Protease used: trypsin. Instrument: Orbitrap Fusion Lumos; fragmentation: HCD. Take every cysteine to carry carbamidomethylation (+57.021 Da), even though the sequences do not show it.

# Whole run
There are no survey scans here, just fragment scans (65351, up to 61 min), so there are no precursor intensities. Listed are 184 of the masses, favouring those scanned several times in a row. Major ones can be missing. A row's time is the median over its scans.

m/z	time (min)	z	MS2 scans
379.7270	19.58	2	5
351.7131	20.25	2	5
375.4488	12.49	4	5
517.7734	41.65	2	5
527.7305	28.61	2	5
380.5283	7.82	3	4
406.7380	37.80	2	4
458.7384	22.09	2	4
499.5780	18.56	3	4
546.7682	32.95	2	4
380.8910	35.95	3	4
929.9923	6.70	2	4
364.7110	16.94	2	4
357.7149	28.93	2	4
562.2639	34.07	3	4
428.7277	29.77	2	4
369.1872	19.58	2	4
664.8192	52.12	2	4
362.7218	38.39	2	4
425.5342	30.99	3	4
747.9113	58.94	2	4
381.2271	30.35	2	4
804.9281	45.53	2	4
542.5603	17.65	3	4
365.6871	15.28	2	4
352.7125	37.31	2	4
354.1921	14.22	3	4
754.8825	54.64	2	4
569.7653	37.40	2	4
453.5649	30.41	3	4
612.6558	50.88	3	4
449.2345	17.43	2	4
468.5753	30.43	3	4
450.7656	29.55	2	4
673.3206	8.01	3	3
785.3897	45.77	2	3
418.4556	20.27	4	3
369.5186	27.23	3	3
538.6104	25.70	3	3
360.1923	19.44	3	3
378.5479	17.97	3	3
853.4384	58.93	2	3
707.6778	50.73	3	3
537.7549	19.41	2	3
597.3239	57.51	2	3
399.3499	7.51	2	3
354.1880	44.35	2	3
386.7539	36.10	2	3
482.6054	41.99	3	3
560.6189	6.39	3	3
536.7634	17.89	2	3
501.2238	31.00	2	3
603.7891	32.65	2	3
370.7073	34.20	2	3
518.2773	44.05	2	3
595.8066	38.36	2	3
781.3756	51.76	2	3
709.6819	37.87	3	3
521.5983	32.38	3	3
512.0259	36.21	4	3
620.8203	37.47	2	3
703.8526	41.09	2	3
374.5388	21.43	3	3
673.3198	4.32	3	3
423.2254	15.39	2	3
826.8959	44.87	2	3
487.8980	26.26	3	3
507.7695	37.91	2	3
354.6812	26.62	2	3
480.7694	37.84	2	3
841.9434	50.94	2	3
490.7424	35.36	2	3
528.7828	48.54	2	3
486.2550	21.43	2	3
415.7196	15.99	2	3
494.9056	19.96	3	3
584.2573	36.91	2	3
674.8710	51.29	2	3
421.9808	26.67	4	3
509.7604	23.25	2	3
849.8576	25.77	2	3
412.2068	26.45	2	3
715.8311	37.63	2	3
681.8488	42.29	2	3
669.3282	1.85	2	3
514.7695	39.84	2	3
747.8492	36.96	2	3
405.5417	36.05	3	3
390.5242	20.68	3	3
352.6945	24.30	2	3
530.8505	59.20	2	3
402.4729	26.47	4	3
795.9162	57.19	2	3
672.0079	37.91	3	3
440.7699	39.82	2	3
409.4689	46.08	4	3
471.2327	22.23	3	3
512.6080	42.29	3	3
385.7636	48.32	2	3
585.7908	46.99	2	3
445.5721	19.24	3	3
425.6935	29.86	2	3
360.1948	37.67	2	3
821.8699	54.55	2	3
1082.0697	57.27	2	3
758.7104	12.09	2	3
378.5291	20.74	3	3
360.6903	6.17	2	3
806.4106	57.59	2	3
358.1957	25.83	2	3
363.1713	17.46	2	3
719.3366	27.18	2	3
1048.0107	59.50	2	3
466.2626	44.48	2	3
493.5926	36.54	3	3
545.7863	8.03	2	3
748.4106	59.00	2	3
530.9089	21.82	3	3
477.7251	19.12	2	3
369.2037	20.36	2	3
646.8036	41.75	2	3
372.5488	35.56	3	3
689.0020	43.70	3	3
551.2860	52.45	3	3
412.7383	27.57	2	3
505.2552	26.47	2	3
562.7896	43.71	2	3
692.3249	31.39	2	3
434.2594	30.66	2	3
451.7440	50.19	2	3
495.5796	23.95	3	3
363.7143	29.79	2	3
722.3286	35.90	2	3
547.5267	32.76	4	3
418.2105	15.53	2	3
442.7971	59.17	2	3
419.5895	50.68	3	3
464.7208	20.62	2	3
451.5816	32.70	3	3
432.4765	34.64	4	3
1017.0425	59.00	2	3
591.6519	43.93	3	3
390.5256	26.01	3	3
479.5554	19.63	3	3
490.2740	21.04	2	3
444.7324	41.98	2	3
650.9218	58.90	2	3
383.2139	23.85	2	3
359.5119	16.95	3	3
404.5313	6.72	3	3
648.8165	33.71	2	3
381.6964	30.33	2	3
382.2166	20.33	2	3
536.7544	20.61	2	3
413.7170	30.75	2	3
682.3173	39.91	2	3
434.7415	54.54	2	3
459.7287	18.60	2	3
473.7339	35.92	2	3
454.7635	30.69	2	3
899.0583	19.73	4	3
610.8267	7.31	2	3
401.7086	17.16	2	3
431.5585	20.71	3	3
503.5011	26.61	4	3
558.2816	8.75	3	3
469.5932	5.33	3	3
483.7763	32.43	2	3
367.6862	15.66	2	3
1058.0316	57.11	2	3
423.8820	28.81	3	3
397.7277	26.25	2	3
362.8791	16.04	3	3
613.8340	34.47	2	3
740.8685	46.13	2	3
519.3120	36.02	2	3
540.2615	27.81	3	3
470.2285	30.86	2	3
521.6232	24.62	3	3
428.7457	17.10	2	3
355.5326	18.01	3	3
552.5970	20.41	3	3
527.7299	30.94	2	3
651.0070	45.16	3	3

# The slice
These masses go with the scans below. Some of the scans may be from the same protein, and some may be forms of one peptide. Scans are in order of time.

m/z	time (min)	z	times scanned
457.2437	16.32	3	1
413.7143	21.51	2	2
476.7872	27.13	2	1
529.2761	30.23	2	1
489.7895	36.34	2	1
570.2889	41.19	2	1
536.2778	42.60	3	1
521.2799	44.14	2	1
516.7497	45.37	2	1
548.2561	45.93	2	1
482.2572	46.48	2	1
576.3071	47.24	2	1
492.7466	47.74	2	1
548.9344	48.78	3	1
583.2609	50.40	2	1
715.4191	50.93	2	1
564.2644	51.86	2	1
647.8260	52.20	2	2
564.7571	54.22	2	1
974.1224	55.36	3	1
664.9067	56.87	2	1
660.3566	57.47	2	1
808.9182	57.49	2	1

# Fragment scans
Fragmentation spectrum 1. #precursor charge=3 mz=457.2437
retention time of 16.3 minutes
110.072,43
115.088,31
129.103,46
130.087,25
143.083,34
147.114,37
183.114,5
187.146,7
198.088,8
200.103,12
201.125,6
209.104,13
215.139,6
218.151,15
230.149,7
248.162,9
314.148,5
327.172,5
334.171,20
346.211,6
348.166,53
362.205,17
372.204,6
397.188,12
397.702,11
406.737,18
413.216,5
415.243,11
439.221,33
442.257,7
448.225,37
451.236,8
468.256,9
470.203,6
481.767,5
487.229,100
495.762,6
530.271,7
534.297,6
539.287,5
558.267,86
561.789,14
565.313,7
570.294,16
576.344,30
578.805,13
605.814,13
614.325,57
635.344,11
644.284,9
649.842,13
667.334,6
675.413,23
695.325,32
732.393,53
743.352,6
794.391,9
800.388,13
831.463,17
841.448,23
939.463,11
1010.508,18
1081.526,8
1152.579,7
Best candidate: RTNDAHVTINTK
Probability correct: 90%
Also possible: n/a
Peak labels:
110.072,43 H immonium
115.088,31 ?
129.103,46 y1-H2O
130.087,25 y1-NH3
143.083,34 ?
147.114,37 y1
183.114,5 int(VT-H2O)
187.146,7 int(TI-CO)
198.088,8 ?
200.103,12 ?
201.125,6 int(VT)
209.104,13 int(AH)
215.139,6 int(TI)
218.151,15 ?
230.149,7 y2-H2O
248.162,9 y2
314.148,5 ?
327.172,5 ?
334.171,20 ?
346.211,6 ?
348.166,53 b6++
362.205,17 y3
372.204,6 b3
397.188,12 ?
397.702,11 b7++
406.737,18 y7++
413.216,5 ?
415.243,11 ?
439.221,33 b8-H2O++
442.257,7 y8++
448.225,37 b8++
451.236,8 ?
468.256,9 ?
470.203,6 b4-NH3
481.767,5 ?
487.229,100 b4
495.762,6 b9-H2O++
530.271,7 a5
534.297,6 ?
539.287,5 ?
558.267,86 b5
561.789,14 b10++
565.313,7 ?
570.294,16 ?
576.344,30 y5
578.805,13 ?
605.814,13 ?
614.325,57 ?
635.344,11 ?
644.284,9 ?
649.842,13 ?
667.334,6 a6
675.413,23 y6
695.325,32 b6
732.393,53 ?
743.352,6 ?
794.391,9 b7
800.388,13 ?
831.463,17 ?
841.448,23 ?
939.463,11 ?
1010.508,18 ?
1081.526,8 ?
1152.579,7 ?

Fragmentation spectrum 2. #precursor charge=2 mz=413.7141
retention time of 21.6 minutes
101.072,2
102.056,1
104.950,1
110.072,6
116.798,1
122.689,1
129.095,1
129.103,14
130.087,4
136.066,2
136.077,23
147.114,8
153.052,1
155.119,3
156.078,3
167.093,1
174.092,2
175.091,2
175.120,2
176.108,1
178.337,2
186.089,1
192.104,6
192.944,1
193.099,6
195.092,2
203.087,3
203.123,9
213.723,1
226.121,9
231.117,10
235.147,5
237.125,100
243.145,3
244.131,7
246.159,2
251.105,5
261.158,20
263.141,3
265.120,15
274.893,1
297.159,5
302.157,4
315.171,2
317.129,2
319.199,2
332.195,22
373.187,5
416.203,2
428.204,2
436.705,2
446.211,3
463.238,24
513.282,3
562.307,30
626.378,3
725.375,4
Best candidate: TYVMANK
Probability correct: 99%
Also possible: n/a
Peak labels:
101.072,2 ?
102.056,1 ?
104.950,1 ?
110.072,6 ?
116.798,1 ?
122.689,1 ?
129.095,1 ?
129.103,14 y1-H2O
130.087,4 y1-NH3
136.066,2 ?
136.077,23 Y immonium
147.114,8 y1
153.052,1 ?
155.119,3 ?
156.078,3 ?
167.093,1 ?
174.092,2 ?
175.091,2 int(MA-CO)
175.120,2 ?
176.108,1 ?
178.337,2 ?
186.089,1 int(AN)
192.104,6 ?
192.944,1 ?
193.099,6 ?
195.092,2 ?
203.087,3 int(MA)
203.123,9 int(VM-CO)
213.723,1 ?
226.121,9 ?
231.117,10 int(VM)
235.147,5 int(YV-CO)
237.125,100 a2
243.145,3 y2-H2O
244.131,7 y2-NH3
246.159,2 ?
251.105,5 ?
261.158,20 y2
263.141,3 int(YV)
265.120,15 b2
274.893,1 ?
297.159,5 ?
302.157,4 int(VMA)
315.171,2 y3-NH3
317.129,2 int(MAN)
319.199,2 ?
332.195,22 y3
373.187,5 ?
416.203,2 ?
428.204,2 ?
436.705,2 ?
446.211,3 y4-NH3
463.238,24 y4
513.282,3 ?
562.307,30 y5
626.378,3 ?
725.375,4 y6

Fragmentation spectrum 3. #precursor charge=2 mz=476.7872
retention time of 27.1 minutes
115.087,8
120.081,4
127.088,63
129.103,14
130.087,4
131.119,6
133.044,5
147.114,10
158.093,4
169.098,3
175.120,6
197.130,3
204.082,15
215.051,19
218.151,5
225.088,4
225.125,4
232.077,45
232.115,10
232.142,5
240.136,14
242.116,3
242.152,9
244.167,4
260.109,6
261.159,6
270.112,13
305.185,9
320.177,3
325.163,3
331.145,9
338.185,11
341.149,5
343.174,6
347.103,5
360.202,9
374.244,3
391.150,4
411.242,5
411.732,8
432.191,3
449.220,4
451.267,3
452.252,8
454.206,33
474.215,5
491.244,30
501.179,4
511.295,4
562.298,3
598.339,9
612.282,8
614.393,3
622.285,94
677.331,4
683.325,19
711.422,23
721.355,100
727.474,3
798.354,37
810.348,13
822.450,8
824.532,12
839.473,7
Best candidate: IQLSHLNK
Probability correct: 85%
Also possible: IQISHLNK - 5%
Leucine and isoleucine cannot be told apart here.
Peak labels (best match):
115.087,8 ?
120.081,4 ?
127.088,63 ?
129.103,14 y1-H2O
130.087,4 y1-NH3
131.119,6 ?
133.044,5 ?
147.114,10 y1
158.093,4 ?
169.098,3 ?
175.120,6 ?
197.130,3 ?
204.082,15 ?
215.051,19 ?
218.151,5 ?
225.088,4 ?
225.125,4 b2-NH3
232.077,45 ?
232.115,10 ?
232.142,5 ?
240.136,14 ?
242.116,3 ?
242.152,9 b2
244.167,4 ?
260.109,6 ?
261.159,6 y2
270.112,13 ?
305.185,9 ?
320.177,3 ?
325.163,3 ?
331.145,9 ?
338.185,11 ?
341.149,5 ?
343.174,6 ?
347.103,5 ?
360.202,9 ?
374.244,3 y3
391.150,4 ?
411.242,5 y7-H2O++
411.732,8 y7-NH3++
432.191,3 ?
449.220,4 ?
451.267,3 ?
452.252,8 ?
454.206,33 ?
474.215,5 ?
491.244,30 ?
501.179,4 ?
511.295,4 ?
562.298,3 b5-NH3
598.339,9 y5
612.282,8 ?
614.393,3 ?
622.285,94 ?
677.331,4 ?
683.325,19 ?
711.422,23 y6
721.355,100 ?
727.474,3 ?
798.354,37 ?
810.348,13 ?
822.450,8 y7-NH3
824.532,12 ?
839.473,7 y7

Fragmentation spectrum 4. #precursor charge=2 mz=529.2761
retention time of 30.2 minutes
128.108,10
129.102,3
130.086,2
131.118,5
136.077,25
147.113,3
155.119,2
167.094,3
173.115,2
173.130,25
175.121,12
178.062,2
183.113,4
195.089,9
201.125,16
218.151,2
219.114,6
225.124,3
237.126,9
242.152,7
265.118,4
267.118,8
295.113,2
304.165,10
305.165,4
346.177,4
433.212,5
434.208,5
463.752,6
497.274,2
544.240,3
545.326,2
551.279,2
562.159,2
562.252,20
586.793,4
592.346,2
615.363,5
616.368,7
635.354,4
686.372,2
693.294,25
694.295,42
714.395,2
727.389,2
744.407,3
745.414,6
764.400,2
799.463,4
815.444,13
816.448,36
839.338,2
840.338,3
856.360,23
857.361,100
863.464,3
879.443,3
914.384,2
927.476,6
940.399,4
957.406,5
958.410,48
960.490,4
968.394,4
Best candidate: GHIDLVEM[Oxidation]K
Probability correct: 90%
Also possible: n/a
Peak labels:
128.108,10 ?
129.102,3 y1-H2O
130.086,2 y1-NH3
131.118,5 ?
136.077,25 ?
147.113,3 y1
155.119,2 ?
167.094,3 a2
173.115,2 ?
173.130,25 ?
175.121,12 ?
178.062,2 ?
183.113,4 ?
195.089,9 b2
201.125,16 ?
218.151,2 ?
219.114,6 ?
225.124,3 ?
237.126,9 ?
242.152,7 ?
265.118,4 ?
267.118,8 ?
295.113,2 ?
304.165,10 ?
305.165,4 ?
346.177,4 ?
433.212,5 ?
434.208,5 ?
463.752,6 ?
497.274,2 parent-CH4SO++
544.240,3 ?
545.326,2 ?
551.279,2 ?
562.159,2 ?
562.252,20 ?
586.793,4 ?
592.346,2 ?
615.363,5 ?
616.368,7 ?
635.354,4 b6
686.372,2 ?
693.294,25 ?
694.295,42 ?
714.395,2 ?
727.389,2 ?
744.407,3 ?
745.414,6 ?
764.400,2 b7
799.463,4 y7-CH4SO
815.444,13 ?
816.448,36 ?
839.338,2 ?
840.338,3 ?
856.360,23 ?
857.361,100 ?
863.464,3 y7
879.443,3 ?
914.384,2 ?
927.476,6 ?
940.399,4 ?
957.406,5 ?
958.410,48 ?
960.490,4 ?
968.394,4 ?
Probably mixed in: VTYMEEER [z=2] - y1 175.121, b2 201.125, y2 304.165, y4 562.252, y5 693.294, y6 856.360, y7 957.406

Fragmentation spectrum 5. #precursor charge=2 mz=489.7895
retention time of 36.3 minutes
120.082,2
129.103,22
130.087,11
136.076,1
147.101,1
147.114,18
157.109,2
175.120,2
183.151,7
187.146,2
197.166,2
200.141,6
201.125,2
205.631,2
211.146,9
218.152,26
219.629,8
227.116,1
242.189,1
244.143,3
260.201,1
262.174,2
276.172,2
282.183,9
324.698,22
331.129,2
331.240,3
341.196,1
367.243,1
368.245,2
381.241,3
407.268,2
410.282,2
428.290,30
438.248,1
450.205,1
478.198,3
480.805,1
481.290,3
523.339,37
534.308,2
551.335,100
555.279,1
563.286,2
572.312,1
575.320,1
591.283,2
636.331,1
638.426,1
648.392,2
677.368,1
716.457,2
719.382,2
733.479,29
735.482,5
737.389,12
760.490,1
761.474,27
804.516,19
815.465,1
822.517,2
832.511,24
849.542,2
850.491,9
Best candidate: KITNDFIK
Probability correct: 90%
Also possible: n/a
Peak labels:
120.082,2 F immonium
129.103,22 y1-H2O
130.087,11 y1-NH3
136.076,1 ?
147.101,1 ?
147.114,18 y1
157.109,2 ?
175.120,2 ?
183.151,7 ?
187.146,2 ?
197.166,2 ?
200.141,6 ?
201.125,2 ?
205.631,2 ?
211.146,9 ?
218.152,26 ?
219.629,8 ?
227.116,1 ?
242.189,1 b2
244.143,3 ?
260.201,1 y2
262.174,2 ?
276.172,2 ?
282.183,9 ?
324.698,22 ?
331.129,2 ?
331.240,3 ?
341.196,1 ?
367.243,1 ?
368.245,2 ?
381.241,3 ?
407.268,2 y3
410.282,2 ?
428.290,30 ?
438.248,1 ?
450.205,1 ?
478.198,3 ?
480.805,1 ?
481.290,3 ?
523.339,37 ?
534.308,2 ?
551.335,100 ?
555.279,1 b5-NH3
563.286,2 ?
572.312,1 b5
575.320,1 ?
591.283,2 ?
636.331,1 y5
638.426,1 ?
648.392,2 ?
677.368,1 ?
716.457,2 ?
719.382,2 b6
733.479,29 ?
735.482,5 ?
737.389,12 y6
760.490,1 ?
761.474,27 ?
804.516,19 ?
815.465,1 ?
822.517,2 ?
832.511,24 ?
849.542,2 ?
850.491,9 y7

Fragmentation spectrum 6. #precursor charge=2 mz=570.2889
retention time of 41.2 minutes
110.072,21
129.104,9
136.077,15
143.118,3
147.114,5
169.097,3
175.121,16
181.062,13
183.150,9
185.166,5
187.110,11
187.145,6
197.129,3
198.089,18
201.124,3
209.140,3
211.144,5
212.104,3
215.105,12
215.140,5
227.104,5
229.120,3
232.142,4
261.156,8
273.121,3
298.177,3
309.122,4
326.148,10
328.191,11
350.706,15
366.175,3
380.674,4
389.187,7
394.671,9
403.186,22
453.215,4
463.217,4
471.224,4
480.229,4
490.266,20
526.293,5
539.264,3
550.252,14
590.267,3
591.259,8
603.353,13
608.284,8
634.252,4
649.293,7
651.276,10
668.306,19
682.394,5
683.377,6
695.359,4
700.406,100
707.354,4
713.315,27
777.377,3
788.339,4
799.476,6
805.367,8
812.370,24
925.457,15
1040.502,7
Best candidate: VDIVYSSN[Deamidated]NK
Probability correct: 85%
Also possible: VDIVYSSNN[Deamidated]K - 10%
Localization is not certain.
Peak labels (best match):
110.072,21 ?
129.104,9 y1-H2O
136.077,15 Y immonium
143.118,3 ?
147.114,5 y1
169.097,3 ?
175.121,16 ?
181.062,13 ?
183.150,9 ?
185.166,5 ?
187.110,11 a2
187.145,6 ?
197.129,3 ?
198.089,18 ?
201.124,3 ?
209.140,3 ?
211.144,5 ?
212.104,3 ?
215.105,12 b2
215.140,5 ?
227.104,5 ?
229.120,3 ?
232.142,4 ?
261.156,8 y2
273.121,3 ?
298.177,3 ?
309.122,4 ?
326.148,10 ?
328.191,11 b3
350.706,15 ?
366.175,3 ?
380.674,4 ?
389.187,7 ?
394.671,9 ?
403.186,22 ?
453.215,4 ?
463.217,4 y4
471.224,4 ?
480.229,4 ?
490.266,20 ?
526.293,5 ?
539.264,3 ?
550.252,14 y5
590.267,3 ?
591.259,8 ?
603.353,13 ?
608.284,8 ?
634.252,4 ?
649.293,7 ?
651.276,10 ?
668.306,19 ?
682.394,5 ?
683.377,6 ?
695.359,4 ?
700.406,100 ?
707.354,4 ?
713.315,27 y6
777.377,3 ?
788.339,4 ?
799.476,6 ?
805.367,8 ?
812.370,24 y7
925.457,15 y8
1040.502,7 y9

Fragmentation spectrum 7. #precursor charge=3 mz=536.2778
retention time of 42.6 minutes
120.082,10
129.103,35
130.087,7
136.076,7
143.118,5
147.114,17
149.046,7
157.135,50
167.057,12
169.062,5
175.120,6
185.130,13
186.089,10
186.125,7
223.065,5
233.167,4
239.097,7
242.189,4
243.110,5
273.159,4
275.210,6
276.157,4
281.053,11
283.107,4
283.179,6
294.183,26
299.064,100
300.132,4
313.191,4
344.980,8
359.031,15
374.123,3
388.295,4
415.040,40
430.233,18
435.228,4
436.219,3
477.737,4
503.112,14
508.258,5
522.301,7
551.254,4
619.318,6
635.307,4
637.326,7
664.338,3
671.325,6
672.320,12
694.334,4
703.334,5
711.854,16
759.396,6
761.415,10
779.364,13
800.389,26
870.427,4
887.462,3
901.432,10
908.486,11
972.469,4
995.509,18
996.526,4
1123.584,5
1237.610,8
Best candidate: AIGQNQSFDEELKK
Probability correct: 99%
Also possible: n/a
Peak labels:
120.082,10 F immonium
129.103,35 y1-H2O
130.087,7 y1-NH3
136.076,7 ?
143.118,5 ?
147.114,17 y1
149.046,7 ?
157.135,50 a2
167.057,12 ?
169.062,5 ?
175.120,6 ?
185.130,13 b2
186.089,10 ?
186.125,7 ?
223.065,5 ?
233.167,4 ?
239.097,7 ?
242.189,4 ?
243.110,5 ?
273.159,4 ?
275.210,6 y2
276.157,4 ?
281.053,11 ?
283.107,4 ?
283.179,6 ?
294.183,26 ?
299.064,100 ?
300.132,4 int(GQN)
313.191,4 ?
344.980,8 ?
359.031,15 ?
374.123,3 int(DEE)
388.295,4 y3
415.040,40 ?
430.233,18 ?
435.228,4 ?
436.219,3 ?
477.737,4 ?
503.112,14 ?
508.258,5 ?
522.301,7 ?
551.254,4 ?
619.318,6 y10++
635.307,4 ?
637.326,7 ?
664.338,3 ?
671.325,6 ?
672.320,12 ?
694.334,4 ?
703.334,5 y12-NH3++
711.854,16 y12++
759.396,6 y13-H2O++
761.415,10 y6
779.364,13 ?
800.389,26 ?
870.427,4 ?
887.462,3 ?
901.432,10 ?
908.486,11 y7
972.469,4 ?
995.509,18 y8
996.526,4 ?
1123.584,5 y9
1237.610,8 y10

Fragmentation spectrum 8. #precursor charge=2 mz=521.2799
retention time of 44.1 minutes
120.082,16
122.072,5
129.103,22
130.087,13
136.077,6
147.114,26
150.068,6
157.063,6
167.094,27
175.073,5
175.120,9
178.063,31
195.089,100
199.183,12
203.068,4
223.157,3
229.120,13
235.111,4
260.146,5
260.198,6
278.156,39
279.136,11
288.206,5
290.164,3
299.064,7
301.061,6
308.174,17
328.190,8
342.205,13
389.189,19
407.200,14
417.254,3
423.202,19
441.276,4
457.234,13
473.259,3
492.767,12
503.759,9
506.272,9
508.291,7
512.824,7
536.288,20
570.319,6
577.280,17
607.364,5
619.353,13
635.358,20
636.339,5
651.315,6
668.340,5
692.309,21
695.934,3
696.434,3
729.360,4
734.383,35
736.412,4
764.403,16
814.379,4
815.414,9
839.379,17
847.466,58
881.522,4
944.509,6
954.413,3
Relative to scan 4, this peptide measures about 15.99 Da lighter. Shared peaks include scan 4's b2, b6, b7 and y1. Shifted by that mass: that scan's y7 to 847.466.
Best candidate: GHIDLVEMK
Probability correct: 99%
Also possible: n/a
Peak labels:
120.082,16 ?
122.072,5 ?
129.103,22 y1-H2O
130.087,13 y1-NH3
136.077,6 ?
147.114,26 y1
150.068,6 ?
157.063,6 ?
167.094,27 a2
175.073,5 ?
175.120,9 ?
178.063,31 ?
195.089,100 b2
199.183,12 ?
203.068,4 ?
223.157,3 ?
229.120,13 int(ID)
235.111,4 ?
260.146,5 y2-H2O
260.198,6 ?
278.156,39 y2
279.136,11 ?
288.206,5 ?
290.164,3 b3-H2O
299.064,7 ?
301.061,6 ?
308.174,17 b3
328.190,8 int(DLV)
342.205,13 int(IDL)
389.189,19 y3-H2O
407.200,14 y3
417.254,3 ?
423.202,19 b4
441.276,4 int(IDLV)
457.234,13 int(DLVE)
473.259,3 ?
492.767,12 y8++
503.759,9 ?
506.272,9 y4
508.291,7 a5
512.824,7 ?
536.288,20 b5
570.319,6 ?
577.280,17 ?
607.364,5 a6
619.353,13 y5
635.358,20 b6
636.339,5 ?
651.315,6 ?
668.340,5 ?
692.309,21 ?
695.934,3 ?
696.434,3 ?
729.360,4 ?
734.383,35 y6
736.412,4 ?
764.403,16 b7
814.379,4 ?
815.414,9 ?
839.379,17 ?
847.466,58 y7
881.522,4 ?
944.509,6 ?
954.413,3 ?

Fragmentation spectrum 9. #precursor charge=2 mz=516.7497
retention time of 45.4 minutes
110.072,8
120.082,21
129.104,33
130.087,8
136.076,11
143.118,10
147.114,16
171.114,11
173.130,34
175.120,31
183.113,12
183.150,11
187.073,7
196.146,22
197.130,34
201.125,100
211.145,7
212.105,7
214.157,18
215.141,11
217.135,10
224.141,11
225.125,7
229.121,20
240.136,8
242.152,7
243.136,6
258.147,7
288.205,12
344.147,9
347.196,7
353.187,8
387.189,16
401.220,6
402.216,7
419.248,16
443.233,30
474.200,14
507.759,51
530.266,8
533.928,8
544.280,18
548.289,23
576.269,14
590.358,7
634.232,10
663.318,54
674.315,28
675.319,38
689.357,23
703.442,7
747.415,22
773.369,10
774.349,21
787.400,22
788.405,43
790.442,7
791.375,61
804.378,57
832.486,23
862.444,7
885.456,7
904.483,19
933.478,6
Best candidate: DLDLNDAEK
Probability correct: 99%
Also possible: n/a
Peak labels:
110.072,8 ?
120.082,21 ?
129.104,33 y1-H2O
130.087,8 y1-NH3
136.076,11 ?
143.118,10 ?
147.114,16 y1
171.114,11 ?
173.130,34 ?
175.120,31 ?
183.113,12 ?
183.150,11 ?
187.073,7 ?
196.146,22 ?
197.130,34 ?
201.125,100 a2
211.145,7 ?
212.105,7 ?
214.157,18 ?
215.141,11 ?
217.135,10 ?
224.141,11 ?
225.125,7 ?
229.121,20 b2
240.136,8 ?
242.152,7 ?
243.136,6 ?
258.147,7 y2-H2O
288.205,12 ?
344.147,9 b3
347.196,7 y3
353.187,8 ?
387.189,16 ?
401.220,6 ?
402.216,7 ?
419.248,16 ?
443.233,30 ?
474.200,14 ?
507.759,51 ?
530.266,8 ?
533.928,8 ?
544.280,18 ?
548.289,23 ?
576.269,14 y5
590.358,7 ?
634.232,10 ?
663.318,54 ?
674.315,28 ?
675.319,38 ?
689.357,23 y6
703.442,7 ?
747.415,22 ?
773.369,10 ?
774.349,21 ?
787.400,22 ?
788.405,43 ?
790.442,7 ?
791.375,61 ?
804.378,57 y7
832.486,23 ?
862.444,7 ?
885.456,7 ?
904.483,19 ?
933.478,6 ?

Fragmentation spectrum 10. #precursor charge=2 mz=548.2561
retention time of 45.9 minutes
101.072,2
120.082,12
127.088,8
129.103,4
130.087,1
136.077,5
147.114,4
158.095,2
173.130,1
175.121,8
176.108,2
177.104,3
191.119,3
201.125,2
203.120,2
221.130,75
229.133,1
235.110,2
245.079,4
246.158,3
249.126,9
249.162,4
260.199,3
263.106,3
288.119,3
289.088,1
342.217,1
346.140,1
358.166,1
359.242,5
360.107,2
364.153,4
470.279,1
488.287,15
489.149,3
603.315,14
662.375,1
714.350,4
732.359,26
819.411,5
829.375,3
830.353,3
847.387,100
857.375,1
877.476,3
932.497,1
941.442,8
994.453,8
Best candidate: TFDEDELAR
Probability correct: 99%
Also possible: n/a
Peak labels:
101.072,2 ?
120.082,12 F immonium
127.088,8 ?
129.103,4 ?
130.087,1 ?
136.077,5 ?
147.114,4 ?
158.095,2 y1-NH3
173.130,1 ?
175.121,8 y1
176.108,2 ?
177.104,3 ?
191.119,3 ?
201.125,2 ?
203.120,2 ?
221.130,75 a2
229.133,1 y2-NH3
235.110,2 int(FD-CO)
245.079,4 int(DE)
246.158,3 y2
249.126,9 b2
249.162,4 ?
260.199,3 ?
263.106,3 int(FD)
288.119,3 ?
289.088,1 ?
342.217,1 y3-NH3
346.140,1 b3-H2O
358.166,1 y6-NH3++
359.242,5 y3
360.107,2 int(DED)
364.153,4 b3
470.279,1 y4-H2O
488.287,15 y4
489.149,3 int(DEDE)
603.315,14 y5
662.375,1 ?
714.350,4 y6-H2O
732.359,26 y6
819.411,5 ?
829.375,3 y7-H2O
830.353,3 y7-NH3
847.387,100 y7
857.375,1 ?
877.476,3 ?
932.497,1 ?
941.442,8 ?
994.453,8 y8

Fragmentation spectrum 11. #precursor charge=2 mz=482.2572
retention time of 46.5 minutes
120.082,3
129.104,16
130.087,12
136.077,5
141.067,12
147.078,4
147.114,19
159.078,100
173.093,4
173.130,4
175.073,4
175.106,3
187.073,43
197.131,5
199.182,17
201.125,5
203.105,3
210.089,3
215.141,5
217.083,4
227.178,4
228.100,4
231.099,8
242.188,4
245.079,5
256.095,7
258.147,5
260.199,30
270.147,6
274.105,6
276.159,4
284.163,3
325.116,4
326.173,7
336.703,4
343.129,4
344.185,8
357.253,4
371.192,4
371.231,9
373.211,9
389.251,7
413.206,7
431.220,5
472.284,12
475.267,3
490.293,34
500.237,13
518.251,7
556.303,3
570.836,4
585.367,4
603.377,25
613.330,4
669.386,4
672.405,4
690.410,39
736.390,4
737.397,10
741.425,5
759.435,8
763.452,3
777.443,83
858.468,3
Best candidate: DASSLTELK
Probability correct: 99%
Also possible: n/a
Peak labels:
120.082,3 ?
129.104,16 y1-H2O
130.087,12 y1-NH3
136.077,5 ?
141.067,12 ?
147.078,4 int(SS-CO)
147.114,19 y1
159.078,100 a2
173.093,4 ?
173.130,4 int(SL-CO)
175.073,4 int(SS)
175.106,3 ?
187.073,43 b2
197.131,5 int(LT-H2O)
199.182,17 ?
201.125,5 int(SL)
203.105,3 int(TE-CO)
210.089,3 ?
215.141,5 int(LT)
217.083,4 ?
227.178,4 ?
228.100,4 ?
231.099,8 int(TE)
242.188,4 y2-H2O
245.079,5 ?
256.095,7 b3-H2O
258.147,5 ?
260.199,30 y2
270.147,6 ?
274.105,6 b3
276.159,4 ?
284.163,3 ?
325.116,4 ?
326.173,7 int(LTE-H2O)
336.703,4 y6-H2O++
343.129,4 b4-H2O
344.185,8 int(LTE)
357.253,4 ?
371.192,4 ?
371.231,9 y3-H2O
373.211,9 ?
389.251,7 ?
413.206,7 ?
431.220,5 int(SLTE)
472.284,12 y4-H2O
475.267,3 ?
490.293,34 y4
500.237,13 ?
518.251,7 ?
556.303,3 ?
570.836,4 ?
585.367,4 y5-H2O
603.377,25 y5
613.330,4 ?
669.386,4 ?
672.405,4 y6-H2O
690.410,39 y6
736.390,4 ?
737.397,10 ?
741.425,5 ?
759.435,8 y7-H2O
763.452,3 ?
777.443,83 y7
858.468,3 ?

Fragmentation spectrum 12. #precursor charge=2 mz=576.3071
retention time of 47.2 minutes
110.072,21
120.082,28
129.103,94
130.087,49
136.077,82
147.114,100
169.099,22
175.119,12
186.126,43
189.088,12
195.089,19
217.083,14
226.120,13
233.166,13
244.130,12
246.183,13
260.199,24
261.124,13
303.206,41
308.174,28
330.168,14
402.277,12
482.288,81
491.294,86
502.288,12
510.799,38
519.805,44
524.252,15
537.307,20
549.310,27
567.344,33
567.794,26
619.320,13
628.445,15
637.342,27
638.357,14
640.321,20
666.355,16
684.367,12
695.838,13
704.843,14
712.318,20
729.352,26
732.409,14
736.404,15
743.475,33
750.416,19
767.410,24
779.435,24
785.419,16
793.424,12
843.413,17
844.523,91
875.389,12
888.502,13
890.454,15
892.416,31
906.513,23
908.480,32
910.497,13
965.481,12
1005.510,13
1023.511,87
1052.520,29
Best candidate: KDELENYLK
Probability correct: 99%
Also possible: n/a
Peak labels:
110.072,21 ?
120.082,28 ?
129.103,94 y1-H2O
130.087,49 y1-NH3
136.077,82 Y immonium
147.114,100 y1
169.099,22 ?
175.119,12 ?
186.126,43 ?
189.088,12 ?
195.089,19 ?
217.083,14 ?
226.120,13 b2-H2O
233.166,13 ?
244.130,12 b2
246.183,13 ?
260.199,24 y2
261.124,13 ?
303.206,41 ?
308.174,28 ?
330.168,14 ?
402.277,12 ?
482.288,81 ?
491.294,86 ?
502.288,12 ?
510.799,38 ?
519.805,44 ?
524.252,15 ?
537.307,20 y4
549.310,27 ?
567.344,33 ?
567.794,26 parent-NH3++
619.320,13 ?
628.445,15 ?
637.342,27 ?
638.357,14 ?
640.321,20 ?
666.355,16 y5
684.367,12 ?
695.838,13 ?
704.843,14 ?
712.318,20 b6-NH3
729.352,26 b6
732.409,14 ?
736.404,15 ?
743.475,33 ?
750.416,19 ?
767.410,24 ?
779.435,24 y6
785.419,16 ?
793.424,12 ?
843.413,17 ?
844.523,91 ?
875.389,12 b7-NH3
888.502,13 ?
890.454,15 ?
892.416,31 b7
906.513,23 ?
908.480,32 y7
910.497,13 ?
965.481,12 ?
1005.510,13 b8
1023.511,87 y8
1052.520,29 ?

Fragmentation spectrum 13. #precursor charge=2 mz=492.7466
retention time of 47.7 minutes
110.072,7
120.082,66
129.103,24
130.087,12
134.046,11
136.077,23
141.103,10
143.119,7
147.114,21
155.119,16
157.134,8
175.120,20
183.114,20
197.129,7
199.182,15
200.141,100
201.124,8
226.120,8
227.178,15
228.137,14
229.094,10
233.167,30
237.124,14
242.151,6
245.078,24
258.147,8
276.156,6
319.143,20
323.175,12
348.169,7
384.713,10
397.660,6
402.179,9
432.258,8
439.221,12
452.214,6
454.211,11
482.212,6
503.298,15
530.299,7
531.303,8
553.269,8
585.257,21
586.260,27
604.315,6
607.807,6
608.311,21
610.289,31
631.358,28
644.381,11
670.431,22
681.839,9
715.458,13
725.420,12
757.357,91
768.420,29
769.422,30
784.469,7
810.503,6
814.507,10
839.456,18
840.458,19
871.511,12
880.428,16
Best candidate: NIFGNYQ[Deamidated]K
Probability correct: 98%
Also possible: n/a
Peak labels:
110.072,7 ?
120.082,66 F immonium
129.103,24 y1-H2O
130.087,12 y1-NH3
134.046,11 ?
136.077,23 Y immonium
141.103,10 ?
143.119,7 ?
147.114,21 y1
155.119,16 ?
157.134,8 ?
175.120,20 ?
183.114,20 ?
197.129,7 ?
199.182,15 ?
200.141,100 a2
201.124,8 ?
226.120,8 ?
227.178,15 ?
228.137,14 b2
229.094,10 ?
233.167,30 ?
237.124,14 ?
242.151,6 ?
245.078,24 ?
258.147,8 y2-H2O
276.156,6 y2
319.143,20 int(FGN)
323.175,12 ?
348.169,7 ?
384.713,10 ?
397.660,6 ?
402.179,9 ?
432.258,8 ?
439.221,12 y3
452.214,6 ?
454.211,11 ?
482.212,6 ?
503.298,15 ?
530.299,7 ?
531.303,8 ?
553.269,8 y4
585.257,21 ?
586.260,27 ?
604.315,6 ?
607.807,6 ?
608.311,21 ?
610.289,31 y5
631.358,28 ?
644.381,11 ?
670.431,22 ?
681.839,9 ?
715.458,13 ?
725.420,12 ?
757.357,91 y6
768.420,29 ?
769.422,30 ?
784.469,7 ?
810.503,6 ?
814.507,10 ?
839.456,18 ?
840.458,19 ?
871.511,12 ?
880.428,16 ?

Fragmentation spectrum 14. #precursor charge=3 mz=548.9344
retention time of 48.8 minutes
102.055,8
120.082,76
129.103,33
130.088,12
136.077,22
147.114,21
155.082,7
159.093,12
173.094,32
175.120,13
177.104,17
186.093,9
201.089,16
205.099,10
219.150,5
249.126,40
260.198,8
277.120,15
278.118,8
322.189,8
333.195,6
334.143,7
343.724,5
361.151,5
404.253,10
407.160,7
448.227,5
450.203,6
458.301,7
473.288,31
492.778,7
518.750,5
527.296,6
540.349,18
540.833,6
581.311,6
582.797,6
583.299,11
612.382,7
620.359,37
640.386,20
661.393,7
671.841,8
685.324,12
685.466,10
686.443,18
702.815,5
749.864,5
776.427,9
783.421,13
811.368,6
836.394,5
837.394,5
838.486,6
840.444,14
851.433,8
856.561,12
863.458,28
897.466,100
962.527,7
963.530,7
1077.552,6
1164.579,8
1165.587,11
Best candidate: FEGFSDVSDEKGSIK
Probability correct: 99%
Also possible: n/a
Peak labels:
102.055,8 E immonium
120.082,76 F immonium
129.103,33 y1-H2O
130.088,12 y1-NH3
136.077,22 ?
147.114,21 y1
155.082,7 ?
159.093,12 ?
173.094,32 ?
175.120,13 ?
177.104,17 ?
186.093,9 ?
201.089,16 ?
205.099,10 ?
219.150,5 ?
249.126,40 a2
260.198,8 y2
277.120,15 b2
278.118,8 ?
322.189,8 y6-H2O++
333.195,6 ?
334.143,7 b3
343.724,5 ?
361.151,5 ?
404.253,10 y4
407.160,7 int(GFSD)
448.227,5 ?
450.203,6 ?
458.301,7 ?
473.288,31 ?
492.778,7 ?
518.750,5 ?
527.296,6 ?
540.349,18 ?
540.833,6 ?
581.311,6 ?
582.797,6 y11++
583.299,11 ?
612.382,7 ?
620.359,37 ?
640.386,20 ?
661.393,7 y6
671.841,8 ?
685.324,12 ?
685.466,10 ?
686.443,18 ?
702.815,5 ?
749.864,5 ?
776.427,9 y7
783.421,13 ?
811.368,6 ?
836.394,5 ?
837.394,5 ?
838.486,6 ?
840.444,14 ?
851.433,8 ?
856.561,12 ?
863.458,28 y8
897.466,100 ?
962.527,7 y9
963.530,7 y9 13C
1077.552,6 y10
1164.579,8 y11
1165.587,11 y11 13C

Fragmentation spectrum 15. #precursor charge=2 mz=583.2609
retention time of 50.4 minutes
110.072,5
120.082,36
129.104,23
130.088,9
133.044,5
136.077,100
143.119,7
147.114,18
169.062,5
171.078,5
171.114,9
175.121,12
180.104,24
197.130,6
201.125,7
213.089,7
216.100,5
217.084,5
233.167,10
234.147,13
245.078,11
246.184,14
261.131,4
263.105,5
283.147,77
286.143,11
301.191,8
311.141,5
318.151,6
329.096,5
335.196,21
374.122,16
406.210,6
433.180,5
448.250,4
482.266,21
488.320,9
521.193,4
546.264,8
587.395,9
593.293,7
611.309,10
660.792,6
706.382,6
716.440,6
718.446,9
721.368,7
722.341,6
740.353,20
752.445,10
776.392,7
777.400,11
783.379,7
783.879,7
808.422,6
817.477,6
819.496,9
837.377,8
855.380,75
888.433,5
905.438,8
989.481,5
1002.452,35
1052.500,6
Best candidate: YFDEEFTSK
Probability correct: 99%
Also possible: n/a
Peak labels:
110.072,5 ?
120.082,36 F immonium
129.104,23 y1-H2O
130.088,9 y1-NH3
133.044,5 ?
136.077,100 Y immonium
143.119,7 ?
147.114,18 y1
169.062,5 ?
171.078,5 ?
171.114,9 ?
175.121,12 ?
180.104,24 ?
197.130,6 ?
201.125,7 ?
213.089,7 ?
216.100,5 ?
217.084,5 int(DE-CO)
233.167,10 ?
234.147,13 y2
245.078,11 int(DE)
246.184,14 ?
261.131,4 ?
263.105,5 int(FD)
283.147,77 a2
286.143,11 ?
301.191,8 ?
311.141,5 b2
318.151,6 ?
329.096,5 ?
335.196,21 y3
374.122,16 int(DEE)
406.210,6 ?
433.180,5 ?
448.250,4 ?
482.266,21 y4
488.320,9 ?
521.193,4 int(FDEE)
546.264,8 ?
587.395,9 ?
593.293,7 y5-H2O
611.309,10 y5
660.792,6 ?
706.382,6 ?
716.440,6 ?
718.446,9 ?
721.368,7 ?
722.341,6 y6-H2O
740.353,20 y6
752.445,10 ?
776.392,7 ?
777.400,11 ?
783.379,7 ?
783.879,7 ?
808.422,6 ?
817.477,6 ?
819.496,9 ?
837.377,8 y7-H2O
855.380,75 y7
888.433,5 ?
905.438,8 ?
989.481,5 ?
1002.452,35 y8
1052.500,6 ?

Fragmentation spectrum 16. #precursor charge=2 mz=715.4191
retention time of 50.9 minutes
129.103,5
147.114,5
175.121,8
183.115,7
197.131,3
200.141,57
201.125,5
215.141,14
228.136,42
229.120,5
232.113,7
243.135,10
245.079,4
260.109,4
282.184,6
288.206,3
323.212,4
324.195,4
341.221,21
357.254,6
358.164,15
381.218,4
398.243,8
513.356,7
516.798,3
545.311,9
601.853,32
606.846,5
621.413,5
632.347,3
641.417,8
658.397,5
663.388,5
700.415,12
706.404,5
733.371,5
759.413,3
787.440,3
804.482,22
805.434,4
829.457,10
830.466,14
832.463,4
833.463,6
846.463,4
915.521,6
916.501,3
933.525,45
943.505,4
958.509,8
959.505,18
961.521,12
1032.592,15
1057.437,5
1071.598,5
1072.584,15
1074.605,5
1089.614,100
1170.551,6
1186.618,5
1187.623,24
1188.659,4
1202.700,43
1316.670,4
Best candidate: NLLGVEYQRPIK
Probability correct: 99%
Also possible: n/a
Peak labels:
129.103,5 y1-H2O
147.114,5 y1
175.121,8 ?
183.115,7 ?
197.131,3 ?
200.141,57 a2
201.125,5 int(VE-CO)
215.141,14 ?
228.136,42 b2
229.120,5 int(VE)
232.113,7 ?
243.135,10 ?
245.079,4 ?
260.109,4 ?
282.184,6 ?
288.206,3 ?
323.212,4 b3-H2O
324.195,4 b3-NH3
341.221,21 b3
357.254,6 y3
358.164,15 ?
381.218,4 b4-NH3
398.243,8 b4
513.356,7 y4
516.798,3 y8++
545.311,9 y9++
601.853,32 y10++
606.846,5 ?
621.413,5 ?
632.347,3 ?
641.417,8 y5
658.397,5 y11++
663.388,5 ?
700.415,12 ?
706.404,5 ?
733.371,5 ?
759.413,3 ?
787.440,3 ?
804.482,22 y6
805.434,4 ?
829.457,10 ?
830.466,14 ?
832.463,4 ?
833.463,6 ?
846.463,4 ?
915.521,6 y7-H2O
916.501,3 y7-NH3
933.525,45 y7
943.505,4 ?
958.509,8 ?
959.505,18 ?
961.521,12 ?
1032.592,15 y8
1057.437,5 ?
1071.598,5 y9-H2O
1072.584,15 y9-NH3
1074.605,5 ?
1089.614,100 y9
1170.551,6 ?
1186.618,5 ?
1187.623,24 ?
1188.659,4 ?
1202.700,43 y10
1316.670,4 ?
Probably mixed in: IEDLEEGQQVIR [z=2] - y1 175.121, b2 243.135, y2 288.206, b3 358.164, y6 700.415, y7 829.457, y8 958.509, y10 1186.618

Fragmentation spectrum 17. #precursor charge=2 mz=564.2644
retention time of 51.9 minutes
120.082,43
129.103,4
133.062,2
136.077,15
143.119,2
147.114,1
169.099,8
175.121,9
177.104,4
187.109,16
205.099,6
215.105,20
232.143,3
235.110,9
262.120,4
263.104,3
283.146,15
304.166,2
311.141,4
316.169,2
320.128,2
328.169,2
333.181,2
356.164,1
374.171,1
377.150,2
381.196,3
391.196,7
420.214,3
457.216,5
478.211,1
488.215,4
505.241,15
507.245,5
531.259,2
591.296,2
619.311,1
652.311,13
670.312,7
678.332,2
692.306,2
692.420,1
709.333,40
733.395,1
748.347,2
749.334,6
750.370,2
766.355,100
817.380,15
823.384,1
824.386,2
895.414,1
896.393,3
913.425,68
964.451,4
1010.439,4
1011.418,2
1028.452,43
Best candidate: VDFGGFNSER
Probability correct: 99%
Also possible: n/a
Peak labels:
120.082,43 F immonium
129.103,4 ?
133.062,2 ?
136.077,15 ?
143.119,2 ?
147.114,1 ?
169.099,8 ?
175.121,9 y1
177.104,4 int(FG-CO)
187.109,16 a2
205.099,6 int(FG)
215.105,20 b2
232.143,3 ?
235.110,9 int(DF-CO)
262.120,4 int(FN)
263.104,3 int(DF)
283.146,15 ?
304.166,2 y2
311.141,4 ?
316.169,2 ?
320.128,2 int(DFG)
328.169,2 ?
333.181,2 ?
356.164,1 ?
374.171,1 y3-NH3
377.150,2 int(DFGG)
381.196,3 ?
391.196,7 y3
420.214,3 ?
457.216,5 y8++
478.211,1 ?
488.215,4 y4-NH3
505.241,15 y4
507.245,5 ?
531.259,2 ?
591.296,2 ?
619.311,1 ?
652.311,13 y5
670.312,7 ?
678.332,2 ?
692.306,2 y6-NH3
692.420,1 ?
709.333,40 y6
733.395,1 ?
748.347,2 y7-H2O
749.334,6 y7-NH3
750.370,2 ?
766.355,100 y7
817.380,15 ?
823.384,1 ?
824.386,2 ?
895.414,1 y8-H2O
896.393,3 y8-NH3
913.425,68 y8
964.451,4 ?
1010.439,4 y9-H2O
1011.418,2 y9-NH3
1028.452,43 y9

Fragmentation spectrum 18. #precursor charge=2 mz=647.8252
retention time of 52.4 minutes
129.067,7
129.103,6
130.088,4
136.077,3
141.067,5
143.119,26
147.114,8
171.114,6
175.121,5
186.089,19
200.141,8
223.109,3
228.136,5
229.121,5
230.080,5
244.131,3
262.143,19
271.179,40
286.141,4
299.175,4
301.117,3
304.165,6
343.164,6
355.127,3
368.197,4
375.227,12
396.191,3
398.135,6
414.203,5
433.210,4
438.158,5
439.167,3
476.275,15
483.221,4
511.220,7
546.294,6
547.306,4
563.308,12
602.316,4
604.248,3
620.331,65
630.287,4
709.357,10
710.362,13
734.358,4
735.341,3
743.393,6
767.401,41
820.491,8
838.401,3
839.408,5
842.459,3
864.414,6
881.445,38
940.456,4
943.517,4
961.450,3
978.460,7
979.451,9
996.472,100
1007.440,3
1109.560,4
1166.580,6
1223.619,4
Best candidate: AGGIDNFGSTLDK
Probability correct: 99%
Also possible: n/a
Peak labels:
129.067,7 b2
129.103,6 y1-H2O
130.088,4 y1-NH3
136.077,3 ?
141.067,5 ?
143.119,26 int(GI-CO)
147.114,8 y1
171.114,6 int(GI)
175.121,5 ?
186.089,19 b3
200.141,8 ?
223.109,3 ?
228.136,5 int(GGI)
229.121,5 int(ID)
230.080,5 int(DN)
244.131,3 y2-H2O
262.143,19 y2
271.179,40 a4
286.141,4 int(GID)
299.175,4 b4
301.117,3 ?
304.165,6 ?
343.164,6 int(IDN)
355.127,3 ?
368.197,4 ?
375.227,12 y3
396.191,3 b5-H2O
398.135,6 ?
414.203,5 b5
433.210,4 ?
438.158,5 ?
439.167,3 ?
476.275,15 y4
483.221,4 ?
511.220,7 b6-NH3
546.294,6 ?
547.306,4 ?
563.308,12 y5
602.316,4 y6-H2O
604.248,3 ?
620.331,65 y6
630.287,4 ?
709.357,10 ?
710.362,13 ?
734.358,4 ?
735.341,3 ?
743.393,6 ?
767.401,41 y7
820.491,8 ?
838.401,3 ?
839.408,5 ?
842.459,3 ?
864.414,6 y8-NH3
881.445,38 y8
940.456,4 ?
943.517,4 ?
961.450,3 ?
978.460,7 y9-H2O
979.451,9 y9-NH3
996.472,100 y9
1007.440,3 ?
1109.560,4 y10
1166.580,6 y11
1223.619,4 ?

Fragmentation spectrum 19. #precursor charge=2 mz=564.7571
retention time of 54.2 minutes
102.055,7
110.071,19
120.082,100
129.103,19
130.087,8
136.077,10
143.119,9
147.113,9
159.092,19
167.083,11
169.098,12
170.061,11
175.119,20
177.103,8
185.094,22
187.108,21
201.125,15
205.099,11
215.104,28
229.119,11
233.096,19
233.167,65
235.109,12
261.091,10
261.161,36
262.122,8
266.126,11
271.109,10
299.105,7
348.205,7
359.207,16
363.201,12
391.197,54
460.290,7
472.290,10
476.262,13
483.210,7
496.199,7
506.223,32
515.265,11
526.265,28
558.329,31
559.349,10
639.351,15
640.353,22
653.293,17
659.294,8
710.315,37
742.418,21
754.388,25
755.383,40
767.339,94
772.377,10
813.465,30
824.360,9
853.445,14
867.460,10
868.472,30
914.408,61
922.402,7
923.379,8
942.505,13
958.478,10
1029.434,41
Compared with scan 17, this peptide measures about 0.99 Da heavier. Shared peaks include that scan's b2, y1 and y3. Moved by the same mass: scan 17's y4 to 506.223, y5 to 653.293, y6 to 710.315, y7 to 767.339, y8 to 914.408.
Best candidate: VDFGGFN[Deamidated]SER
Probability correct: 99%
Also possible: n/a
Peak labels:
102.055,7 E immonium
110.071,19 ?
120.082,100 F immonium
129.103,19 ?
130.087,8 ?
136.077,10 ?
143.119,9 ?
147.113,9 ?
159.092,19 ?
167.083,11 ?
169.098,12 ?
170.061,11 ?
175.119,20 y1
177.103,8 ?
185.094,22 ?
187.108,21 a2
201.125,15 ?
205.099,11 ?
215.104,28 b2
229.119,11 ?
233.096,19 ?
233.167,65 ?
235.109,12 ?
261.091,10 ?
261.161,36 ?
262.122,8 int(FGG)
266.126,11 ?
271.109,10 ?
299.105,7 ?
348.205,7 ?
359.207,16 ?
363.201,12 ?
391.197,54 y3
460.290,7 ?
472.290,10 ?
476.262,13 ?
483.210,7 ?
496.199,7 ?
506.223,32 y4
515.265,11 ?
526.265,28 ?
558.329,31 ?
559.349,10 ?
639.351,15 ?
640.353,22 ?
653.293,17 y5
659.294,8 ?
710.315,37 y6
742.418,21 ?
754.388,25 ?
755.383,40 ?
767.339,94 y7
772.377,10 ?
813.465,30 ?
824.360,9 ?
853.445,14 ?
867.460,10 ?
868.472,30 ?
914.408,61 y8
922.402,7 ?
923.379,8 ?
942.505,13 ?
958.478,10 ?
1029.434,41 y9

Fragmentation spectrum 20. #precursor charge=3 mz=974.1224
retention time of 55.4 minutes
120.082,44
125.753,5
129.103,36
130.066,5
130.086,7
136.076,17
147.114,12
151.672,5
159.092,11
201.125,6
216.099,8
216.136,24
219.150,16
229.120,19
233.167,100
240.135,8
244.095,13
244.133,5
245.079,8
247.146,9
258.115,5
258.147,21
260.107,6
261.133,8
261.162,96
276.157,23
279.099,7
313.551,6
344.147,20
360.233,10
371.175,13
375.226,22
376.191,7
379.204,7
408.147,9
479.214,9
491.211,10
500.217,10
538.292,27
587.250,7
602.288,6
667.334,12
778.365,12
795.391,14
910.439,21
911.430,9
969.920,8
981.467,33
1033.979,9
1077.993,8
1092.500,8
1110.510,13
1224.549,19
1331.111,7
Best candidate: IFVEDYSKPSWESQNEADQEYVEK
Probability correct: 99%
Also possible: n/a
Peak labels:
120.082,44 F immonium
125.753,5 ?
129.103,36 y1-H2O
130.066,5 y2-NH3++
130.086,7 y1-NH3
136.076,17 Y immonium
147.114,12 y1
151.672,5 ?
159.092,11 W immonium
201.125,6 int(VE-CO)
216.099,8 int(SQ)
216.136,24 int(SK)
219.150,16 int(FV-CO)
229.120,19 int(VE)
233.167,100 a2
240.135,8 ?
244.095,13 int(NE)
244.133,5 ?
245.079,8 int(ED)
247.146,9 int(FV)
258.115,5 ?
258.147,21 y2-H2O
260.107,6 ?
261.133,8 y4-NH3++
261.162,96 b2
276.157,23 y2
279.099,7 int(DY)
313.551,6 ?
344.147,20 int(VED)
360.233,10 b3
371.175,13 int(PSW)
375.226,22 y3
376.191,7 int(FVE)
379.204,7 int(YSK)
408.147,9 int(EDY)
479.214,9 ?
491.211,10 ?
500.217,10 int(PSWE)
538.292,27 y4
587.250,7 int(PSWES)
602.288,6 ?
667.334,12 y5
778.365,12 y6-NH3
795.391,14 y6
910.439,21 y7
911.430,9 ?
969.920,8 y16++
981.467,33 y8
1033.979,9 y17++
1077.993,8 ?
1092.500,8 y9-H2O
1110.510,13 y9
1224.549,19 y10
1331.111,7 ?

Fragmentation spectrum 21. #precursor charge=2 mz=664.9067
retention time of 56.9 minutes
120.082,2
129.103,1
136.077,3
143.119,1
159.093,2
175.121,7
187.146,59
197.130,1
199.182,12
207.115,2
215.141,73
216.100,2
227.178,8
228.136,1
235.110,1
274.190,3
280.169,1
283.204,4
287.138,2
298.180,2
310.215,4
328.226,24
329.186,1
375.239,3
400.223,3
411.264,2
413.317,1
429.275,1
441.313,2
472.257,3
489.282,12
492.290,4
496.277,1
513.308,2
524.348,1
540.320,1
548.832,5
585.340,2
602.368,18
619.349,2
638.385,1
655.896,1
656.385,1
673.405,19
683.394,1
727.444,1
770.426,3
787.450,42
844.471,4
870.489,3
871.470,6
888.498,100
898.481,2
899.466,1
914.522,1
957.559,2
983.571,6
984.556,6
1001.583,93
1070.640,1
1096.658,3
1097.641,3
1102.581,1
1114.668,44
Best candidate: TLILTNALNTVR
Probability correct: 99%
Also possible: n/a
Peak labels:
120.082,2 ?
129.103,1 ?
136.077,3 ?
143.119,1 ?
159.093,2 ?
175.121,7 y1
187.146,59 a2
197.130,1 b2-H2O
199.182,12 int(LI-CO)
207.115,2 ?
215.141,73 b2
216.100,2 int(TN)
227.178,8 int(LI)
228.136,1 int(LN)
235.110,1 ?
274.190,3 y2
280.169,1 ?
283.204,4 ?
287.138,2 int(TNA)
298.180,2 ?
310.215,4 b3-H2O
328.226,24 b3
329.186,1 int(LTN)
375.239,3 y3
400.223,3 int(LTNA)
411.264,2 ?
413.317,1 a4
429.275,1 ?
441.313,2 b4
472.257,3 y4-NH3
489.282,12 y4
492.290,4 y9-H2O++
496.277,1 ?
513.308,2 ?
524.348,1 b5-H2O
540.320,1 ?
548.832,5 y10-H2O++
585.340,2 y5-NH3
602.368,18 y5
619.349,2 ?
638.385,1 ?
655.896,1 parent-H2O++
656.385,1 parent-NH3++
673.405,19 y6
683.394,1 ?
727.444,1 b7
770.426,3 y7-NH3
787.450,42 y7
844.471,4 ?
870.489,3 y8-H2O
871.470,6 y8-NH3
888.498,100 y8
898.481,2 ?
899.466,1 ?
914.522,1 ?
957.559,2 ?
983.571,6 y9-H2O
984.556,6 y9-NH3
1001.583,93 y9
1070.640,1 ?
1096.658,3 y10-H2O
1097.641,3 y10-NH3
1102.581,1 ?
1114.668,44 y10

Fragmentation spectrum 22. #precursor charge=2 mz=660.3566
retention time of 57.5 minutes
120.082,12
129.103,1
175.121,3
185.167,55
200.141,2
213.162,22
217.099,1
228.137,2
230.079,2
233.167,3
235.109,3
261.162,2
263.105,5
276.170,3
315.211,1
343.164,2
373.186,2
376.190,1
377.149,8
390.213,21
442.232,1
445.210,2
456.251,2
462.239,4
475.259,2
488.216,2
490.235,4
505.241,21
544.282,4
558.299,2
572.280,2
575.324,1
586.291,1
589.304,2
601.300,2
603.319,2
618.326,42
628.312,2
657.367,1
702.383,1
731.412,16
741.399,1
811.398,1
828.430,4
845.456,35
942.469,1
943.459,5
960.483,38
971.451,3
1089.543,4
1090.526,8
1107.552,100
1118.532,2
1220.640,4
Best candidate: VIFDNLLDNTR
Probability correct: 99%
Also possible: n/a
Peak labels:
120.082,12 F immonium
129.103,1 ?
175.121,3 y1
185.167,55 a2
200.141,2 int(NL-CO)
213.162,22 b2
217.099,1 ?
228.137,2 int(NL)
230.079,2 int(DN)
233.167,3 int(IF-CO)
235.109,3 int(FD-CO)
261.162,2 int(IF)
263.105,5 int(FD)
276.170,3 y2
315.211,1 ?
343.164,2 int(DNL)
373.186,2 y3-NH3
376.190,1 int(IFD)
377.149,8 int(FDN)
390.213,21 y3
442.232,1 ?
445.210,2 ?
456.251,2 int(DNLL)
462.239,4 ?
475.259,2 b4
488.216,2 y4-NH3
490.235,4 int(IFDN)
505.241,21 y4
544.282,4 ?
558.299,2 ?
572.280,2 b5-NH3
575.324,1 ?
586.291,1 ?
589.304,2 b5
601.300,2 y5-NH3
603.319,2 ?
618.326,42 y5
628.312,2 ?
657.367,1 ?
702.383,1 b6
731.412,16 y6
741.399,1 ?
811.398,1 ?
828.430,4 y7-NH3
845.456,35 y7
942.469,1 y8-H2O
943.459,5 y8-NH3
960.483,38 y8
971.451,3 ?
1089.543,4 y9-H2O
1090.526,8 y9-NH3
1107.552,100 y9
1118.532,2 ?
1220.640,4 y10

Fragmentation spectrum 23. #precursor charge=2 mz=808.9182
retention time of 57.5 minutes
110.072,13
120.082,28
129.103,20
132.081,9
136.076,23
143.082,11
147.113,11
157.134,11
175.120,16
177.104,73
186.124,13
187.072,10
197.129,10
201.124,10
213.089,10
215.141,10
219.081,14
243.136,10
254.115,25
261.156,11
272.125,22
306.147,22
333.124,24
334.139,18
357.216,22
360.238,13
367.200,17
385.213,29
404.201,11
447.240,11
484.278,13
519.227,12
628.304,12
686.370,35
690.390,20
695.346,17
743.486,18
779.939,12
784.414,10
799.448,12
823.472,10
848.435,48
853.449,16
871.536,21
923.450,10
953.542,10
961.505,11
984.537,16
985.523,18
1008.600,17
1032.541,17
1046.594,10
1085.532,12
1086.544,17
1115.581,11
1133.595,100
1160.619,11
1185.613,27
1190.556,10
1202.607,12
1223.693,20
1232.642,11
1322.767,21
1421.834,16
Best candidate: GFGQEIAN[Deamidated]LPAAWNK
Probability correct: 50%
Also possible: GFGQEIANLPAAWNK as its M+1 isotope - 35%; something unlisted - 15%
The 1 Da shift has two readings: isotope or deamidation.
Peak labels (best match):
110.072,13 ?
120.082,28 F immonium
129.103,20 y1-H2O
132.081,9 ?
136.076,23 ?
143.082,11 ?
147.113,11 y1
157.134,11 ?
175.120,16 ?
177.104,73 a2
186.124,13 ?
187.072,10 ?
197.129,10 ?
201.124,10 ?
213.089,10 ?
215.141,10 ?
219.081,14 ?
243.136,10 ?
254.115,25 ?
261.156,11 y2
272.125,22 ?
306.147,22 ?
333.124,24 ?
334.139,18 ?
357.216,22 ?
360.238,13 ?
367.200,17 ?
385.213,29 ?
404.201,11 ?
447.240,11 y3
484.278,13 ?
519.227,12 b5
628.304,12 ?
686.370,35 y6
690.390,20 ?
695.346,17 ?
743.486,18 ?
779.939,12 ?
784.414,10 ?
799.448,12 y7
823.472,10 ?
848.435,48 ?
853.449,16 ?
871.536,21 ?
923.450,10 ?
953.542,10 ?
961.505,11 ?
984.537,16 ?
985.523,18 y9
1008.600,17 ?
1032.541,17 ?
1046.594,10 ?
1085.532,12 ?
1086.544,17 ?
1115.581,11 ?
1133.595,100 ?
1160.619,11 ?
1185.613,27 ?
1190.556,10 ?
1202.607,12 ?
1223.693,20 ?
1232.642,11 ?
1322.767,21 ?
1421.834,16 ?

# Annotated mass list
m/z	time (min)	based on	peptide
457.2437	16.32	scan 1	RTNDAHVTINTK
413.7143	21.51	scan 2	TYVMANK
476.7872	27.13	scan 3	IQLSHLNK
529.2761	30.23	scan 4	GHIDLVEM[Oxidation]K
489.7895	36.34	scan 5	KITNDFIK
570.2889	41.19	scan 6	VDIVYSSN[Deamidated]NK (site uncertain)
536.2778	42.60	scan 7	AIGQNQSFDEELKK
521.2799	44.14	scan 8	GHIDLVEMK
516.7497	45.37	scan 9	DLDLNDAEK
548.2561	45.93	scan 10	TFDEDELAR
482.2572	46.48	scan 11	DASSLTELK
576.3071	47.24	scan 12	KDELENYLK
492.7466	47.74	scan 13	NIFGNYQ[Deamidated]K
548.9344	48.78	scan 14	FEGFSDVSDEKGSIK
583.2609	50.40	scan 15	YFDEEFTSK
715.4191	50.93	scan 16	NLLGVEYQRPIK
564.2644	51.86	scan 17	VDFGGFNSER
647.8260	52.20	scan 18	AGGIDNFGSTLDK
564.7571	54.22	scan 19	VDFGGFN[Deamidated]SER
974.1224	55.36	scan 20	IFVEDYSKPSWESQNEADQEYVEK
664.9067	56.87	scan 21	TLILTNALNTVR
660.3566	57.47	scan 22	VIFDNLLDNTR
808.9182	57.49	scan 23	GFGQEIAN[Deamidated]LPAAWNK (uncertain)